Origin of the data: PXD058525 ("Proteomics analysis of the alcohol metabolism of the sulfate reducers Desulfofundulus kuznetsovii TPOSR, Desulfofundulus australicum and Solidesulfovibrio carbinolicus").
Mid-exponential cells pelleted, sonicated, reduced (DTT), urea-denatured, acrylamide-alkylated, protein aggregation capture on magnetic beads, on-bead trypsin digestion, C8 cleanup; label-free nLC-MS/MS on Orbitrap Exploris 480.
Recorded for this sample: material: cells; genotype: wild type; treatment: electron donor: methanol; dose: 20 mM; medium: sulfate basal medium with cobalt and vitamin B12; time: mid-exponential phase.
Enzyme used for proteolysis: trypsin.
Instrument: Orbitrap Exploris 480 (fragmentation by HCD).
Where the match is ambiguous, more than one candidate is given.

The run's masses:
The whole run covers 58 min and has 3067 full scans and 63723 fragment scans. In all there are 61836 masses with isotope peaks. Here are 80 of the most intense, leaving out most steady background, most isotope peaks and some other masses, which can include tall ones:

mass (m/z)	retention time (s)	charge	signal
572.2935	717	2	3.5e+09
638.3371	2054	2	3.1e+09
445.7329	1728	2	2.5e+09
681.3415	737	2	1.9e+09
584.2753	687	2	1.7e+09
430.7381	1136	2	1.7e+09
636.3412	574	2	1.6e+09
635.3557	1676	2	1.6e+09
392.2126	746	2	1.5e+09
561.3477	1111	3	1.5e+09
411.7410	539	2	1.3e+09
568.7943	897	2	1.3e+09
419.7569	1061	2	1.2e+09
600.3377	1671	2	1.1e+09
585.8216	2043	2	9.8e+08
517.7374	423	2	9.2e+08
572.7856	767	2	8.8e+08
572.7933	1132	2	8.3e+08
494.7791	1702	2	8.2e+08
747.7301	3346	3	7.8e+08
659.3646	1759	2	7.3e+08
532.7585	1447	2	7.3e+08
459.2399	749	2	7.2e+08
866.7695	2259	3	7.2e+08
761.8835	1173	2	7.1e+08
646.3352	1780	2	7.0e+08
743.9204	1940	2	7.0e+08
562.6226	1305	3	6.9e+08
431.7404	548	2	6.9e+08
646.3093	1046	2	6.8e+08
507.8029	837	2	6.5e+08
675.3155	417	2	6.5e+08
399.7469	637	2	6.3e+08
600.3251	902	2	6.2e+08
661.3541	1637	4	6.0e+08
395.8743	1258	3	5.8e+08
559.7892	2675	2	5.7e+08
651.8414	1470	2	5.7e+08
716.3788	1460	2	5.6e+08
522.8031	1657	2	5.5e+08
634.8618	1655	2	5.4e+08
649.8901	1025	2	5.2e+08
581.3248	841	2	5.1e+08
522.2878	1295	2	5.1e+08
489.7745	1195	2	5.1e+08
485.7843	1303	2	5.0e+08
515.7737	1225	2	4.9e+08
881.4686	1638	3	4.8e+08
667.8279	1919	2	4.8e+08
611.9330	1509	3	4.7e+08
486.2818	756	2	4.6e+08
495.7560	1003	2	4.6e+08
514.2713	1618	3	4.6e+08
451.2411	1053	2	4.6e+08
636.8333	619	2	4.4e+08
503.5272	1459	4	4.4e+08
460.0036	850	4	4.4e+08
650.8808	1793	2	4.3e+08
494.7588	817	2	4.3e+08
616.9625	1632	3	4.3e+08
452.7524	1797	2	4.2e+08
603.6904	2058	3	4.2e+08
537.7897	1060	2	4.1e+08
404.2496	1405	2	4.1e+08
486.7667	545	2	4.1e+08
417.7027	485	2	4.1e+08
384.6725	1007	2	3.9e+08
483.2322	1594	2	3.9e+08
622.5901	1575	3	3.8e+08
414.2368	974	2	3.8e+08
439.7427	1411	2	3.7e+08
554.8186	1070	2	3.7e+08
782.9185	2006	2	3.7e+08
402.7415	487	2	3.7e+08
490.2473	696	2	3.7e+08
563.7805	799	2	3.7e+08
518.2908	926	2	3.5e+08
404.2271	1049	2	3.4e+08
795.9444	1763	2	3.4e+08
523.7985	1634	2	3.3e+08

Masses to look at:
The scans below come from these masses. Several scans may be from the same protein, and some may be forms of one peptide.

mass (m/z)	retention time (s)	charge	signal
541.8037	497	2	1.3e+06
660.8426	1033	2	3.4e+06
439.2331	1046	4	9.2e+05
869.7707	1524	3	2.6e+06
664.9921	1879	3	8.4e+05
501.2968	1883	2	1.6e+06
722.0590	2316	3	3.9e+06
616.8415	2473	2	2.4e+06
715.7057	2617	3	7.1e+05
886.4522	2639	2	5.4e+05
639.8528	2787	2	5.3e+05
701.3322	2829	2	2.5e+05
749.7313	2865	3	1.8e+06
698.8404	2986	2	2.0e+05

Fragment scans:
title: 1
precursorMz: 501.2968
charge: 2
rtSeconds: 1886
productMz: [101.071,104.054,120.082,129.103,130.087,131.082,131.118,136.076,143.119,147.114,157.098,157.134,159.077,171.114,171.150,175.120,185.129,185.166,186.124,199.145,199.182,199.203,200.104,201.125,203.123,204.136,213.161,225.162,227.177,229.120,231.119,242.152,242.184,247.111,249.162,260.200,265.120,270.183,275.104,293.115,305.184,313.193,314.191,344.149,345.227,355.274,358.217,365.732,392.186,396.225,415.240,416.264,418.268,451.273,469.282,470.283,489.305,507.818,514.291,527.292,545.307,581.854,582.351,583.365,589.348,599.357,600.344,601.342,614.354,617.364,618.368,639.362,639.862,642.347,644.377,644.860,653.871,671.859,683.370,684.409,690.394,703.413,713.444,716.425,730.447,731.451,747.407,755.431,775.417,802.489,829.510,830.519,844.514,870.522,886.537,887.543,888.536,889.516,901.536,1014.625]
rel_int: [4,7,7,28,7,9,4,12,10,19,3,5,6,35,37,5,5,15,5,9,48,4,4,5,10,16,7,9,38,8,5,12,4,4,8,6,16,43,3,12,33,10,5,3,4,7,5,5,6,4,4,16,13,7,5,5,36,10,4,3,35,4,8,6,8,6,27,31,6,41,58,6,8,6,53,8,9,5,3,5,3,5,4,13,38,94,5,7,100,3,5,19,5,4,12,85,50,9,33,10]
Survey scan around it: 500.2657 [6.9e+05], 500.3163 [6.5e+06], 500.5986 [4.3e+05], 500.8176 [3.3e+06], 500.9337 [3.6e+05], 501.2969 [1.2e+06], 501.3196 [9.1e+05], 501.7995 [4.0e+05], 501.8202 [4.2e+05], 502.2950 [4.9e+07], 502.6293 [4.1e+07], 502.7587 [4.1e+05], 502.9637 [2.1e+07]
What each peak is: 175.120 = y1 +R; 345.227 = y3 +LG; 416.264 = y4 +A; 545.307 = y5 +E; 644.377 = y6 +V; 775.417 = y7 +M; 227.177 = b2 +LL; 358.217 = b3 +M; 527.292 = y5-H2O; 639.362 = b6-H2O; 199.182 = a2; 242.152 = internal ALG; 104.054 = Imm-M
Assignment: LLMVEALGR
Estimated probability: 0.90
Other possibilities: none
Protein: Transcriptional regulator (C3Y92_09570, A0A4P6HK12, Solidesulfovibrio carbinolicus)
Looks chimeric with: LGVIQALTGK, 2+, precursor 500.32. Ions: 147.114 = y1; 171.114 = b2; 204.136 = y2; 270.183 = b3; 305.184 = y3; 418.268 = y4; 489.305 = y5; 617.364 = y6; 730.447 = y7; 886.537 = y9

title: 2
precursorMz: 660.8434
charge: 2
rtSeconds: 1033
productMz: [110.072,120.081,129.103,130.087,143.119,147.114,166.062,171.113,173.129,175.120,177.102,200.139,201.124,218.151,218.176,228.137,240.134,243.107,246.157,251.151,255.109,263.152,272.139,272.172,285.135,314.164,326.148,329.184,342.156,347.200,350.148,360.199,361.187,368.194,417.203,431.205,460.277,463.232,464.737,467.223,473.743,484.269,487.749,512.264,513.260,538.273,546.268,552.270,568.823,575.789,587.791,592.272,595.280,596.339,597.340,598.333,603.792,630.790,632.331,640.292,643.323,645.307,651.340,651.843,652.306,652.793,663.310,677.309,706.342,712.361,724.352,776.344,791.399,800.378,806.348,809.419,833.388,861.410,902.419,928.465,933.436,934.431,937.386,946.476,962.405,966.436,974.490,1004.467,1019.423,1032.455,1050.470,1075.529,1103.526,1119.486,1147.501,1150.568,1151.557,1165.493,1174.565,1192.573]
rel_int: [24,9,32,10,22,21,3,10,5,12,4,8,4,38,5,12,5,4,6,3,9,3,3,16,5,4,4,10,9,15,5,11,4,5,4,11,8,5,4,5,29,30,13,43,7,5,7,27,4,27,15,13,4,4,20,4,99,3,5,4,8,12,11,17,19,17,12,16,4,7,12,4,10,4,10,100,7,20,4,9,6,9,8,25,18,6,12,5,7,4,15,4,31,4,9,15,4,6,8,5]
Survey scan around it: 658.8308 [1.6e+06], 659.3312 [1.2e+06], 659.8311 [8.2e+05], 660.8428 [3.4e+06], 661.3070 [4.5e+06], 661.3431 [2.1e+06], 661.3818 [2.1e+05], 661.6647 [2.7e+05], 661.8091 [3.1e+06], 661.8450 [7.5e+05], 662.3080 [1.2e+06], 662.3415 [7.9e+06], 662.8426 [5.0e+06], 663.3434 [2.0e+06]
What each peak is: 147.114 = y1 +K; 218.151 = y2 +A; 460.277 = y4 +LE; 597.340 = y5 +H; 712.361 = y6 +D; 809.419 = y7 +P; 946.476 = y8 +H; 473.743 = y8++; 1150.568 = y10 +GF; 575.789 = y10++; 632.331 = y11++ +I; 171.113 = b2 +GI; 228.137 = b3 +G; 512.264 = b5 +FH; 724.352 = b7 +PD; 861.410 = b8 +H; 431.205 = b8++; 974.490 = b9 +L; 487.749 = b9++; 1103.526 = b10 +E; 552.270 = b10++; 1174.565 = b11 +A; 587.791 = b11++; 129.103 = y1-H2O; 130.087 = y1-NH3; 201.124 = y2-NH3; 329.184 = y3-H2O; 791.399 = y7-H2O; 928.465 = y8-H2O; 464.737 = y8-H2O++; 1075.529 = y9-H2O; 538.273 = y9-H2O++; 706.342 = b7-H2O; 143.119 = a2; 200.139 = a3; 484.269 = a5; 651.843 = precursor-H2O++; 251.151 = internal HL; 285.135 = internal FH; 342.156 = internal GFH; 350.148 = internal HPD; 463.232 = internal PDHL; 592.272 = internal PDHLE; 663.310 = internal PDHLEA; 110.072 = Imm-H; 120.081 = Imm-F
Assignment: GIGFHPDHLEAK
Estimated probability: 0.99
Other possibilities: none
Protein: Tetratricopeptide repeat protein (C3Y92_10360, A0A4P6HLN1, Solidesulfovibrio carbinolicus)
Looks chimeric with: DRLMEMGEGQR, 2+, precursor 661.31. Ions: 175.120 = y1; 272.139 = b2; 360.199 = y3; 546.268 = y5; 645.307 = b5; 677.309 = y6; 776.344 = b6; 806.348 = y7; 937.386 = y8; 962.405 = b8; 1050.470 = y9

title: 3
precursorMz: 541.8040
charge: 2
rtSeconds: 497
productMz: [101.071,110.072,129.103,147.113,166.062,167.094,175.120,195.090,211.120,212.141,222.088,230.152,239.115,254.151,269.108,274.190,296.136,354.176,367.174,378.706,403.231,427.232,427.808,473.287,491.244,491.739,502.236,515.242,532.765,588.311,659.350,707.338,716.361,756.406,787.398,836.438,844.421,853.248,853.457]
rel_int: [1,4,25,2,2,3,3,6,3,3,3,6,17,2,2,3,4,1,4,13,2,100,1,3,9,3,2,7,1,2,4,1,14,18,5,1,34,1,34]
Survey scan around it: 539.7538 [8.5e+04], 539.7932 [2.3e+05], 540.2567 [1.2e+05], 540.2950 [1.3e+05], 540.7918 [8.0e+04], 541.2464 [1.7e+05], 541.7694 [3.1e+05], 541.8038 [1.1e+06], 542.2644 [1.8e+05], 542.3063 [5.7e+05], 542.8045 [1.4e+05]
What each peak is: 175.120 = y1 +R; 473.287 = y4 +VAQ; 588.311 = y5 +D; 659.350 = y6 +A; 756.406 = y7 +P; 378.706 = y7++; 853.457 = y8 +P; 427.232 = y8++; 230.152 = b2 +TK; 836.438 = y8-NH3; 212.141 = b2-H2O; 101.071 = Imm-Q
Assignment: TKPPADVAQR
Estimated probability: 0.99
Other possibilities: none
Protein: Transcriptional regulator (C3Y92_09570, A0A4P6HK12, Solidesulfovibrio carbinolicus)

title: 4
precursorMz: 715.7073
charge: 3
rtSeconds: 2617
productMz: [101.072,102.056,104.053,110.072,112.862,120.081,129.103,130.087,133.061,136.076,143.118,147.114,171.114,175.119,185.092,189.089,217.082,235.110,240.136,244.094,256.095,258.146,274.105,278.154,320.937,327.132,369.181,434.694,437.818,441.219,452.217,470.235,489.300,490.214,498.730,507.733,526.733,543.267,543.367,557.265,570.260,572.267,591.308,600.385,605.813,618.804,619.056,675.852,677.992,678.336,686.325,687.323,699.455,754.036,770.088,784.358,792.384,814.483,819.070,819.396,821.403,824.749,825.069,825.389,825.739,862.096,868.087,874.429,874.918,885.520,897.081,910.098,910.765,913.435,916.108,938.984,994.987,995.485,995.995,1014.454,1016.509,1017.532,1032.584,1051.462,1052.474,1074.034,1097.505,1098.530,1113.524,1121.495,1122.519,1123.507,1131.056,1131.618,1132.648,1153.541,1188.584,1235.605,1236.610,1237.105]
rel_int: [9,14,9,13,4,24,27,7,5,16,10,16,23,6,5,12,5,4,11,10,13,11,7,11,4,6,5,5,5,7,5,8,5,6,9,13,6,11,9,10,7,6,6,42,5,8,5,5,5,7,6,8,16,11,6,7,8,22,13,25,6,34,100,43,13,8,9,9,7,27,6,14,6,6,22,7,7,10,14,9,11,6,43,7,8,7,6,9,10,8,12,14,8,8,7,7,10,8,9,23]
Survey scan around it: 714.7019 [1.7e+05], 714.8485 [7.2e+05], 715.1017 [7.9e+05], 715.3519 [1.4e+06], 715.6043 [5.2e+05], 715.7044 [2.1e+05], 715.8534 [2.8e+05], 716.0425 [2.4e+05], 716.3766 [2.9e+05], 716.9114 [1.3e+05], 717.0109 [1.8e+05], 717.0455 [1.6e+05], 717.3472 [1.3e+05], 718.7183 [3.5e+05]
What each peak is: 175.119 = y1 +R; 543.367 = y5; 600.385 = y6 +G; 699.455 = y7 +V; 814.483 = y8 +D; 885.520 = y9 +A; 1032.584 = y10 +F; 572.267 = b5; 1014.454 = b9; 507.733 = b9++; 1113.524 = b10 +V; 557.265 = b10++; 434.694 = b8-H2O++; 498.730 = b9-H2O++; 101.072 = a1; 102.056 = Imm-E; 120.081 = Imm-F
Assignment: QGKEEQADQVFADVGALLAR
Estimated probability: 0.90
Other possibilities: none
Protein: Tetratricopeptide repeat protein (C3Y92_10360, A0A4P6HLN1, Solidesulfovibrio carbinolicus)
Looks chimeric with: IGSEPDNGVNKLFNHLAHEVDEYMK, 4+, precursor 714.85. Ions: 147.114 = y1; 171.114 = b2; 258.146 = b3; 278.154 = y2; 441.219 = y3; 570.260 = y4; 784.358 = y6; 1121.495 = y9

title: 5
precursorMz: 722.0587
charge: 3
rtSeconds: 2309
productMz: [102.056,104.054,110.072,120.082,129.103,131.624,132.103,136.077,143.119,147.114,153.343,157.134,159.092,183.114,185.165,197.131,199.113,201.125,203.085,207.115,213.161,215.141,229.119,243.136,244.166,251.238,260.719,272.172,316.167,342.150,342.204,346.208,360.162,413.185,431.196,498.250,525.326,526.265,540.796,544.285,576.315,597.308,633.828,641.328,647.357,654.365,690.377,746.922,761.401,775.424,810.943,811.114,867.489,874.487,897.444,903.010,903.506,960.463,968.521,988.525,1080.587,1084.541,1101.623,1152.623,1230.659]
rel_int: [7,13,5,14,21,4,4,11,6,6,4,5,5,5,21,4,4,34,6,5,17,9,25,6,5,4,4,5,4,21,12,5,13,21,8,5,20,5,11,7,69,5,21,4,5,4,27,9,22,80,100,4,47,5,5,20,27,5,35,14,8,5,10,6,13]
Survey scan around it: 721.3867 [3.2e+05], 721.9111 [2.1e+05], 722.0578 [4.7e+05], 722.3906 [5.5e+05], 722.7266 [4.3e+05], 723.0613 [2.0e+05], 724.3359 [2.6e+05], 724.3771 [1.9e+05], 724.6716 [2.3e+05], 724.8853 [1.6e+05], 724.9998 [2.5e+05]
What each peak is: 272.172 = y2 +PR; 525.326 = y4 +PR; 654.365 = y5 +E; 1080.587 = y9; 540.796 = y9++; 576.315 = y10++ +A; 633.828 = y11++ +D; 690.377 = y12++ +L; 746.922 = y13++ +L; 775.424 = y14++ +G; 810.943 = y15++ +A; 867.489 = y16++ +L; 903.010 = y17++ +A; 968.521 = y18++ +M; 229.119 = b2 +EV; 360.162 = b3 +M; 431.196 = b4 +A; 544.285 = b5 +L; 342.150 = b3-H2O; 413.185 = b4-H2O; 526.265 = b5-H2O; 597.308 = b6-H2O; 102.056 = a1; 201.125 = a2; 203.085 = internal MA; 104.054 = Imm-M; 903.506 = y17++ 13C
Assignment: EVMALAGLLDAPETVEPRPR
Estimated probability: 0.99
Other possibilities: none
Protein: Tetratricopeptide repeat protein (C3Y92_10360, A0A4P6HLN1, Solidesulfovibrio carbinolicus)
Looks chimeric with: LVELNINAMVAGAK, 2+, precursor 721.92. Ions: 147.114 = y1; 213.161 = b2; 342.204 = b3; 346.208 = y4; 647.357 = y7; 761.401 = y8; 874.487 = y9; 988.525 = y10; 1230.659 = y12

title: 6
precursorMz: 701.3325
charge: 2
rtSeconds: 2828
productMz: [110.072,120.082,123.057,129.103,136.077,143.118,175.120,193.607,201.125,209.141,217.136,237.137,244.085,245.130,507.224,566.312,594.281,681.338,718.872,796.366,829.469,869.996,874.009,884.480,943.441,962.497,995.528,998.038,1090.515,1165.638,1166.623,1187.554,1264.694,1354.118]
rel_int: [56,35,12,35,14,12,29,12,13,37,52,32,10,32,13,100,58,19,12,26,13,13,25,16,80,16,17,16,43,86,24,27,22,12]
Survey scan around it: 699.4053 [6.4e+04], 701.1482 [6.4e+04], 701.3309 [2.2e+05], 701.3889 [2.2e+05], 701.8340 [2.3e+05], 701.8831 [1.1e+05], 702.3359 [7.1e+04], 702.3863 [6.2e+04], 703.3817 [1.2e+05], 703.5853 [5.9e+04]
What each peak is: 175.120 = y1 +R; 566.312 = y4 +PFF; 681.338 = y5 +D; 796.366 = y6 +D; 943.441 = y7 +F; 1090.515 = y8 +F; 1187.554 = y9 +P; 594.281 = y9++; 217.136 = internal PF-CO; 245.130 = internal PF; 507.224 = internal DPFF; 120.082 = Imm-F
Assignment: VDPFFDDPFFR
Estimated probability: 0.99
Other possibilities: none
Protein: PDZ domain-containing protein (GFC01_08615, A0A6N7IQM9, Desulfofundulus thermobenzoicus)

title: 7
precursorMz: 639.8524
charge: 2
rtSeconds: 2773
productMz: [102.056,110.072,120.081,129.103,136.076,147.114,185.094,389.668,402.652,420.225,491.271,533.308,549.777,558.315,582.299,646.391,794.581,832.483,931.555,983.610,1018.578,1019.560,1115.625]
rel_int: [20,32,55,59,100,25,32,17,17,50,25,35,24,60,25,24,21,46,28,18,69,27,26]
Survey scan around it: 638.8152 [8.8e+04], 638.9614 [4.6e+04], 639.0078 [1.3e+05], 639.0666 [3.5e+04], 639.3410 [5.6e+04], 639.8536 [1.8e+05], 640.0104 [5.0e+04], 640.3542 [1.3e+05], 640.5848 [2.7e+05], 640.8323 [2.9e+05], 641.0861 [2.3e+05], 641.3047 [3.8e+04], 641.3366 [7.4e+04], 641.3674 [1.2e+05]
What each peak is: 147.114 = y1 +K; 420.225 = y3 +WS; 533.308 = y4 +L; 646.391 = y5 +L; 832.483 = y6 +W; 931.555 = y7 +V; 1018.578 = y8 +S; 1115.625 = y9 +P; 558.315 = y9++; 129.103 = y1-H2O; 185.094 = internal PS; 136.076 = Imm-Y
Assignment: YPSVWLLWSK
Estimated probability: 0.99
Other possibilities: none
Protein: Tetratricopeptide repeat protein (C3Y92_10360, A0A4P6HLN1, Solidesulfovibrio carbinolicus)

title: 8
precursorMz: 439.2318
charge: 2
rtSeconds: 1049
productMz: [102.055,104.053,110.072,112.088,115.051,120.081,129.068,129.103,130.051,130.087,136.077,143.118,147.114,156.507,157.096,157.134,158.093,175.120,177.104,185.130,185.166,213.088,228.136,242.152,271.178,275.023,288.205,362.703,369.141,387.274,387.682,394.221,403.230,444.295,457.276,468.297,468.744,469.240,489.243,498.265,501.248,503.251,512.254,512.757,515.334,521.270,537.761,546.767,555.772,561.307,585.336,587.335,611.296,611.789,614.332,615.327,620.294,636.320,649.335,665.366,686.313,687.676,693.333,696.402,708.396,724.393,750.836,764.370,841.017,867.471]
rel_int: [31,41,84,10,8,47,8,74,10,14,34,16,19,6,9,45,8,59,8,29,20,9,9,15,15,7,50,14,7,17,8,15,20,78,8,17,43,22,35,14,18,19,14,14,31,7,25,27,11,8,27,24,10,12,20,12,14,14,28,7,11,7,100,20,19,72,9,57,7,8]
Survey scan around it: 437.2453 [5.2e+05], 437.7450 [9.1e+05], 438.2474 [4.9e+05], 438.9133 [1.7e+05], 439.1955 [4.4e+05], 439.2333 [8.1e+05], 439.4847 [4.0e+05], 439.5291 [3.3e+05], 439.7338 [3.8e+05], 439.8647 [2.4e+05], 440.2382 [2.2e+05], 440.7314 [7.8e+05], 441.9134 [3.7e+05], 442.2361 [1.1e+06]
What each peak is: 175.120 = y1 +R; 489.243 = y5; 636.320 = y6 +F; 693.333 = y7 +G; 764.370 = y8 +A; 185.130 = b2 +LA; 242.152 = b3 +G; 158.093 = y1-NH3; 157.134 = a2; 102.055 = Imm-E; 112.088 = Imm-R-NH3; 120.081 = Imm-F
Assignment: LAGFGAGER
Estimated probability: 0.85
Other possibilities: none
Protein: Methyltransferase (C3Y92_20425, A0A4P6HTX1, Solidesulfovibrio carbinolicus)

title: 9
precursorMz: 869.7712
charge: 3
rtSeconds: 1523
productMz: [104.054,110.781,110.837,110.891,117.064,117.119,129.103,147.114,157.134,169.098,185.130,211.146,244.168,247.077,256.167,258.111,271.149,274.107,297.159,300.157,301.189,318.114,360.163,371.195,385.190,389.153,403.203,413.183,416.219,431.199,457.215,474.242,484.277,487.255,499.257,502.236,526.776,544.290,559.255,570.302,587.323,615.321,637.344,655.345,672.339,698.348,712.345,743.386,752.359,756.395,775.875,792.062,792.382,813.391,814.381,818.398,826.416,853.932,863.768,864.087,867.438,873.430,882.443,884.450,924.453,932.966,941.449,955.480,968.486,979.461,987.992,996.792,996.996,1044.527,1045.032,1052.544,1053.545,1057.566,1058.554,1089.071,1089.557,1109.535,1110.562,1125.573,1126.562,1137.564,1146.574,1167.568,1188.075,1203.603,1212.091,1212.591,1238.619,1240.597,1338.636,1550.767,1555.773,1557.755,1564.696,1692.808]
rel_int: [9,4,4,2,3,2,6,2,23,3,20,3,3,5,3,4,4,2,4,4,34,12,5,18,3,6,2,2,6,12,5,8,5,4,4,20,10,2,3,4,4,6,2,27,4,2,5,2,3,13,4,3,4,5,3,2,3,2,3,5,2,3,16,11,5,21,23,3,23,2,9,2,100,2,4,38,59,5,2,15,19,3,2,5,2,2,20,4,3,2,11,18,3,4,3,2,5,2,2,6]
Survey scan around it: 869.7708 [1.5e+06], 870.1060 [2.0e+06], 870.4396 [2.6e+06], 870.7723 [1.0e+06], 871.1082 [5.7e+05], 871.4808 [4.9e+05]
What each peak is: 147.114 = y1 +K; 244.168 = y2 +P; 301.189 = y3 +G; 416.219 = y4 +D; 487.255 = y5 +A; 655.345 = y7 +PA; 756.395 = y8 +T; 884.450 = y9 +Q; 1052.544 = y11 +PA; 526.776 = y11++; 1167.568 = y12 +D; 1550.767 = y16; 775.875 = y16++; 853.932 = y17++ +R; 882.443 = y18++ +G; 932.966 = y19++ +T; 968.486 = y20++ +A; 996.996 = y21++ +G; 1053.545 = y22++ +L; 1146.574 = y24++ +DA; 1212.091 = y25++ +M; 185.130 = b2 +AL; 431.199 = b4 +MD; 502.236 = b5 +A; 615.321 = b6 +L; 672.339 = b7 +G; 743.386 = b8 +A; 1555.773 = b16; 129.103 = y1-H2O; 873.430 = y18-H2O++; 924.453 = y19-NH3++; 987.992 = y21-H2O++; 1044.527 = y22-H2O++; 1045.032 = y22-NH3++; 826.416 = b9-H2O; 818.398 = b17-NH3++; 157.134 = a2; 403.203 = a4; 474.242 = a5; 587.323 = a6; 863.768 = precursor-H2O+++; 169.098 = internal PA; 247.077 = internal MD; 258.111 = internal AAD; 297.159 = internal PAQ; 300.157 = internal DAL; 318.114 = internal MDA; 360.163 = internal LMD; 104.054 = Imm-M; 1212.591 = y25++ 13C
Assignment: ALMDALGATGRPASQDPAQTPAADGPK
Estimated probability: 0.99
Other possibilities: none
Protein: Tetratricopeptide repeat protein (C3Y92_10360, A0A4P6HLN1, Solidesulfovibrio carbinolicus)

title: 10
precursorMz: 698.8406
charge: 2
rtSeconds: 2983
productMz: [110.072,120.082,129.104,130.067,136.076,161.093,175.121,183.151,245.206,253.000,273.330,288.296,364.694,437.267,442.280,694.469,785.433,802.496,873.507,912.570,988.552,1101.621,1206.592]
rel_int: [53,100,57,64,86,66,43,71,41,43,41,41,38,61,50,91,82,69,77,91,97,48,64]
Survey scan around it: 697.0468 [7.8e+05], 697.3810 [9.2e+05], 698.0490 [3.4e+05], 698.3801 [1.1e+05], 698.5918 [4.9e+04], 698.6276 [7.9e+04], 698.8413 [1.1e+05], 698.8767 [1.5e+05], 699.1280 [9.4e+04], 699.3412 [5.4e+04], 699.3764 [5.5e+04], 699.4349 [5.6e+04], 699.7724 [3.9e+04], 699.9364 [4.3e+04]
What each peak is: no assignments
Assignment: unidentified

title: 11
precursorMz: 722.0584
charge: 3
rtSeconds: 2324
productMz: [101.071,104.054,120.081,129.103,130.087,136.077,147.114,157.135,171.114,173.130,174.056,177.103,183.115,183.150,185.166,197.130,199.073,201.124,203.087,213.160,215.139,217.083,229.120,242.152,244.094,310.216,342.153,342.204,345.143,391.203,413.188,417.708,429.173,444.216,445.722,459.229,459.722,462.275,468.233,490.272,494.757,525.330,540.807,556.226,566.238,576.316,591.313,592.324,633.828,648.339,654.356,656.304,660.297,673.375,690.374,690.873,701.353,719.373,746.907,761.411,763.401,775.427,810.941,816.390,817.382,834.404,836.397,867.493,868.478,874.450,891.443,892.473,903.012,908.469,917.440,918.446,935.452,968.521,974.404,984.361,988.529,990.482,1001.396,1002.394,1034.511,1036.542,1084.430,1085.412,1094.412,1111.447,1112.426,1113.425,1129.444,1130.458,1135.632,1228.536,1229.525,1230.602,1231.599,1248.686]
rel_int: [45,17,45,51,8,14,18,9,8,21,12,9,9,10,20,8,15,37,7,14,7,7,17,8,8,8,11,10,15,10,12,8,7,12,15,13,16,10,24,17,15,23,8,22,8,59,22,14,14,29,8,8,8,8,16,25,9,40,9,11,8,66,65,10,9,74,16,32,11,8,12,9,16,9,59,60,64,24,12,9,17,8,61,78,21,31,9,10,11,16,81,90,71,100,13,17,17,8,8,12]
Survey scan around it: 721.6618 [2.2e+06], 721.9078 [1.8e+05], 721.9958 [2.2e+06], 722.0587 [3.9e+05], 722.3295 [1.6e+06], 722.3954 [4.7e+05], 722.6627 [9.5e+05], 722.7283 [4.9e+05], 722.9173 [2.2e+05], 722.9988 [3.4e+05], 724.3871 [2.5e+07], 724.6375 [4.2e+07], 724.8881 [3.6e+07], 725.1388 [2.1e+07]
Same precursor as scan 5 and at about the same time. The peaks in common include scan 5's y11++, y12++, y13++, y14++, y15++, y16++, y17++ and y18++.
What each peak is: 525.330 = y4; 540.807 = y9++; 576.316 = y10++ +A; 633.828 = y11++ +D; 690.374 = y12++ +L; 746.907 = y13++ +L; 775.427 = y14++ +G; 810.941 = y15++ +A; 867.493 = y16++ +L; 903.012 = y17++ +A; 968.521 = y18++ +M; 229.120 = b2 +EV; 342.153 = b3-H2O; 413.188 = b4-H2O; 201.124 = a2; 104.054 = Imm-M; 690.873 = y12++ 13C
Assignment: EVMALAGLLDAPETVEPRPR
Estimated probability: 0.99
Other possibilities: none
Protein: Tetratricopeptide repeat protein (C3Y92_10360, A0A4P6HLN1, Solidesulfovibrio carbinolicus)

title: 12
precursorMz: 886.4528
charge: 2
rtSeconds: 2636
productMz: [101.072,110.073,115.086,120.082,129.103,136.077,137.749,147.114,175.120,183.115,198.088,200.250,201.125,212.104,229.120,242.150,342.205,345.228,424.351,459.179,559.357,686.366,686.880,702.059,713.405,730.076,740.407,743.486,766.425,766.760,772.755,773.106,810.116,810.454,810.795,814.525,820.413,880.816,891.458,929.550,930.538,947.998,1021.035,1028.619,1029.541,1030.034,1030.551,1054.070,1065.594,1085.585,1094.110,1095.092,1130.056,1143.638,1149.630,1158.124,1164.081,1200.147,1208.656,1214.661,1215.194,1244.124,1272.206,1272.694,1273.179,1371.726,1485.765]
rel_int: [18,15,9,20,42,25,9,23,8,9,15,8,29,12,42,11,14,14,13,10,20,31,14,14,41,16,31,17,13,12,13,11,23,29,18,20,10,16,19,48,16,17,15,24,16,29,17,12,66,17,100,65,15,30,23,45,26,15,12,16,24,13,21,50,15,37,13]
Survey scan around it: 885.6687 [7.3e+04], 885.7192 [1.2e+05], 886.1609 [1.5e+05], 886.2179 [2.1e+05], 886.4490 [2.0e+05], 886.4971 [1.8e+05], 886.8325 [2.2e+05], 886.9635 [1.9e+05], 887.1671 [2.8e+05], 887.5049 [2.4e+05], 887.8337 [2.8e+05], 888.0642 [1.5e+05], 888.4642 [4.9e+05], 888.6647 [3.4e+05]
What each peak is: 175.120 = y1 +R; 345.228 = y3 +LG; 559.357 = y5 +TL; 743.486 = y7 +AL; 814.525 = y8 +A; 929.550 = y9 +D; 1028.619 = y10 +V; 1143.638 = y11 +D; 1371.726 = y13 +PM; 686.366 = y13++; 1485.765 = y15 +GG; 198.088 = b3-H2O
Assignment: ASGAGGPMDVDAALTLLGR
Estimated probability: 0.90
Other possibilities: none
Protein: Sel1 repeat family protein (C3Y92_04475, A0A4P6HIA4, Solidesulfovibrio carbinolicus)

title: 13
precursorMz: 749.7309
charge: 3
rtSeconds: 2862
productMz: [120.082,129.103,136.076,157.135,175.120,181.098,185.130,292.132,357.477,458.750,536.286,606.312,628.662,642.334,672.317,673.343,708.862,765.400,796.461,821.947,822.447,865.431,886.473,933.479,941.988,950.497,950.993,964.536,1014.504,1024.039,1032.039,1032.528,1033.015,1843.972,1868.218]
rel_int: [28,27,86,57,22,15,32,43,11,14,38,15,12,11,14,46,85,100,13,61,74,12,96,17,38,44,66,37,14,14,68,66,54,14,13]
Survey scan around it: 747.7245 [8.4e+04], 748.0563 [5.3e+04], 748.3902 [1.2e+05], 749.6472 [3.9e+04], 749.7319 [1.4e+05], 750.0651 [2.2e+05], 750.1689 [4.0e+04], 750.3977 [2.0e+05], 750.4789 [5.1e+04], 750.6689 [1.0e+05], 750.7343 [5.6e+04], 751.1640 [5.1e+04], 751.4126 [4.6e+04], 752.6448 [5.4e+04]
What each peak is: 175.120 = y1 +R; 458.750 = y7++; 673.343 = y12++; 708.862 = y13++ +A; 765.400 = y14++ +L; 821.947 = y15++ +L; 886.473 = y16++ +E; 950.497 = y17++ +Q; 1032.039 = y18++ +Y; 185.130 = b2 +AI; 941.988 = y17-NH3++; 157.135 = a2; 292.132 = internal YQ; 136.076 = Imm-Y; 822.447 = y15++ 13C; 950.993 = y17++ 13C
Assignment: AIYQELLAAAATDVERDELR
Estimated probability: 0.90
Other possibilities: none
Protein: Tetratricopeptide repeat protein (C3Y92_10360, A0A4P6HLN1, Solidesulfovibrio carbinolicus)

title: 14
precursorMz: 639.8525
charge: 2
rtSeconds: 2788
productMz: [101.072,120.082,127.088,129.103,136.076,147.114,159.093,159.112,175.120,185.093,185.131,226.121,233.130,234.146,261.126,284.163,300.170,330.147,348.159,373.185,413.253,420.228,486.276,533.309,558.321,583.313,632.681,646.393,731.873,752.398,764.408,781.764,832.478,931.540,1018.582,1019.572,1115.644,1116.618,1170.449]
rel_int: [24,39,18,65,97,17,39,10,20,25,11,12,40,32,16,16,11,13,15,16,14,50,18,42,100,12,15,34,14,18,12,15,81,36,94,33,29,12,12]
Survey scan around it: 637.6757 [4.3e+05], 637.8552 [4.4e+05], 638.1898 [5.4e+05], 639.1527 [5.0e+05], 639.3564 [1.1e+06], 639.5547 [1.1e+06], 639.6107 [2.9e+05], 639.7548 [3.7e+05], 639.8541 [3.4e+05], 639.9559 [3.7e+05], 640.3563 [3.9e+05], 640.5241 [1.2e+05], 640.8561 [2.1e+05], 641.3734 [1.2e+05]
The same precursor as scan 7 and at about the same time. Shared peaks include scan 7's y3, y4, y5, y6, y7, y8, y9 and y9++.
What each peak is: 147.114 = y1 +K; 234.146 = y2 +S; 420.228 = y3 +W; 533.309 = y4 +L; 646.393 = y5 +L; 832.478 = y6 +W; 931.540 = y7 +V; 1018.582 = y8 +S; 1115.644 = y9 +P; 558.321 = y9++; 261.126 = b2 +YP; 348.159 = b3 +S; 129.103 = y1-H2O; 330.147 = b3-H2O; 233.130 = a2; 185.093 = internal PS; 284.163 = internal PSV; 486.276 = internal SVWL; 136.076 = Imm-Y; 159.093 = Imm-W
Assignment: YPSVWLLWSK
Estimated probability: 0.99
Other possibilities: none
Protein: Tetratricopeptide repeat protein (C3Y92_10360, A0A4P6HLN1, Solidesulfovibrio carbinolicus)

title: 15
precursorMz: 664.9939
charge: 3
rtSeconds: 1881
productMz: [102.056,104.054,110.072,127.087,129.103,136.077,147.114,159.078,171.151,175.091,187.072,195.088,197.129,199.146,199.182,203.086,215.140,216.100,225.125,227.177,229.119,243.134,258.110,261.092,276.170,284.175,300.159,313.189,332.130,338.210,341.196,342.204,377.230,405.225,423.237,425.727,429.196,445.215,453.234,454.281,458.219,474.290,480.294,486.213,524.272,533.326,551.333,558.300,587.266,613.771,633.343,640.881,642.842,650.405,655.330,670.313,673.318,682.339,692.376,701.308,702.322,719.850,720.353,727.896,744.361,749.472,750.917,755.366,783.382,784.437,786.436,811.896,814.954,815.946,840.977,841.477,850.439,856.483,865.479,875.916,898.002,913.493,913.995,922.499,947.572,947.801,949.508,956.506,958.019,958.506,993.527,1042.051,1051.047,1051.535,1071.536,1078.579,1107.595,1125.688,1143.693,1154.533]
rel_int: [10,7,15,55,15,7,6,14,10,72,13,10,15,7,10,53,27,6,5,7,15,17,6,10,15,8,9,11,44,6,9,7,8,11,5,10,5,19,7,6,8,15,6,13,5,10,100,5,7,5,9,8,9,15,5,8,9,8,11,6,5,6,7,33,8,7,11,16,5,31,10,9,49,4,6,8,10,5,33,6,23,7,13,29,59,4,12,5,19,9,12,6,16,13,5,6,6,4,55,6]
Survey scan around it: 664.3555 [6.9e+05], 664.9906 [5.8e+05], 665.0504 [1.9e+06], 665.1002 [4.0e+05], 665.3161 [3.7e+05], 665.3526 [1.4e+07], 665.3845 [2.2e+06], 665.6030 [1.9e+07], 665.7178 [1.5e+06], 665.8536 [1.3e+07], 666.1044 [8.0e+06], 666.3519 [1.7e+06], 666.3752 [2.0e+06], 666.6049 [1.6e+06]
What each peak is: no assignments
Assignment: no reliable match
Several fragments fit a peptide of similar m/z: AMELLDAANTGAYGHPVPTVVPLGHK, 4+, precursor 665.35. Ions: 147.114 = y1; 203.086 = b2; 332.130 = b3; 445.215 = b4; 551.333 = y5; 558.300 = b5; 673.318 = b6; 744.361 = b7; 749.472 = y7; 947.572 = y9; 1143.693 = y11

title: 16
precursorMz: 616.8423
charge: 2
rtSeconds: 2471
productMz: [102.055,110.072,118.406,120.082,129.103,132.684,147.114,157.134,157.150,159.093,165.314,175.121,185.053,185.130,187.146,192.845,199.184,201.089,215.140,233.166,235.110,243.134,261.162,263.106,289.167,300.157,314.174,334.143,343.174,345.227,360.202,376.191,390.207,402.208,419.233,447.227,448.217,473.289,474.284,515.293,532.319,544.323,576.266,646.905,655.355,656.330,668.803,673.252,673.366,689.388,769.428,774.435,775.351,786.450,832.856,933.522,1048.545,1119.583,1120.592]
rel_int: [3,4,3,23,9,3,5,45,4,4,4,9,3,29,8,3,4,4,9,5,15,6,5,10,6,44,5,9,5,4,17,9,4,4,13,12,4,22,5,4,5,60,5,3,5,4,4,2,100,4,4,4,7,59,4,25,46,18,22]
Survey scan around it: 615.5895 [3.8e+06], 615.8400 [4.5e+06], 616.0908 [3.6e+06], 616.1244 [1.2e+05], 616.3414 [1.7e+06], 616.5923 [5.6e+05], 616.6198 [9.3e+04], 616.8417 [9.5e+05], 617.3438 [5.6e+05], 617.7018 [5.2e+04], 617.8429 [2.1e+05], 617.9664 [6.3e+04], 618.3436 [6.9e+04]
What each peak is: 175.121 = y1 +R; 289.167 = y2 +N; 360.202 = y3 +A; 473.289 = y4 +L; 544.323 = y5 +A; 673.366 = y6 +E; 786.450 = y7 +L; 933.522 = y8 +F; 1048.545 = y9 +D; 1119.583 = y10 +A; 185.130 = b2 +LA; 300.157 = b3 +D; 447.227 = b4 +F; 343.174 = y3-NH3; 655.355 = y6-H2O; 769.428 = y7-NH3; 157.134 = a2; 419.233 = a4; 201.089 = internal EA; 215.140 = internal LE-CO; 233.166 = internal FL-CO; 235.110 = internal DF-CO; 243.134 = internal LE; 261.162 = internal FL; 263.106 = internal DF; 314.174 = internal LEA; 334.143 = internal ADF; 376.191 = internal DFL; 390.207 = internal FLE; 102.055 = Imm-E; 120.082 = Imm-F; 1120.592 = y10 13C
Assignment: LADFLEALANR
Estimated probability: 0.99
Other possibilities: none
Protein: Tetratricopeptide repeat protein (C3Y92_10360, A0A4P6HLN1, Solidesulfovibrio carbinolicus)

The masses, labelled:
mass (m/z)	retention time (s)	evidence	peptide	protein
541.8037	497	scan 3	TKPPADVAQR	Transcriptional regulator (A0A4P6HK12)
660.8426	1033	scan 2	GIGFHPDHLEAK	Tetratricopeptide repeat protein (A0A4P6HLN1)
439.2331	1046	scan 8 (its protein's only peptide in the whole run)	LAGFGAGER	Methyltransferase (A0A4P6HTX1) (rests on one peptide)
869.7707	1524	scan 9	ALMDALGATGRPASQDPAQTPAADGPK	Tetratricopeptide repeat protein (A0A4P6HLN1)
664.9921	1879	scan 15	no label	-
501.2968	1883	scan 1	LLMVEALGR	Transcriptional regulator (A0A4P6HK12)
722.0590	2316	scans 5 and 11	EVMALAGLLDAPETVEPRPR	Tetratricopeptide repeat protein (A0A4P6HLN1)
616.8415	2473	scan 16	LADFLEALANR	Tetratricopeptide repeat protein (A0A4P6HLN1)
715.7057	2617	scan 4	QGKEEQADQVFADVGALLAR	Tetratricopeptide repeat protein (A0A4P6HLN1)
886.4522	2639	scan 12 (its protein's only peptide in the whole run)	ASGAGGPMDVDAALTLLGR	Sel1 repeat family protein (A0A4P6HIA4) (rests on one peptide)
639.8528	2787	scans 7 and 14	YPSVWLLWSK	Tetratricopeptide repeat protein (A0A4P6HLN1)
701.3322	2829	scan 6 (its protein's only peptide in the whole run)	VDPFFDDPFFR	PDZ domain-containing protein (A0A6N7IQM9) (rests on one peptide)
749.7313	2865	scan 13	AIYQELLAAAATDVERDELR	Tetratricopeptide repeat protein (A0A4P6HLN1)
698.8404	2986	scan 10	no label	-

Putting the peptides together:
- Scans 1 and 3: 2 peptides of Transcriptional regulator (C3Y92_09570, A0A4P6HK12, Solidesulfovibrio carbinolicus). These scans cover residues 2-11 and 24-32 of its 113 residues.
- Scans 2, 4, 5, 7, 9, 11, 13, 14 and 16: 7 peptides of Tetratricopeptide repeat protein (C3Y92_10360, A0A4P6HLN1, Solidesulfovibrio carbinolicus). These scans cover residues 44-55, 65-94, 265-284, 315-361 and 366-376 of its 383 residues.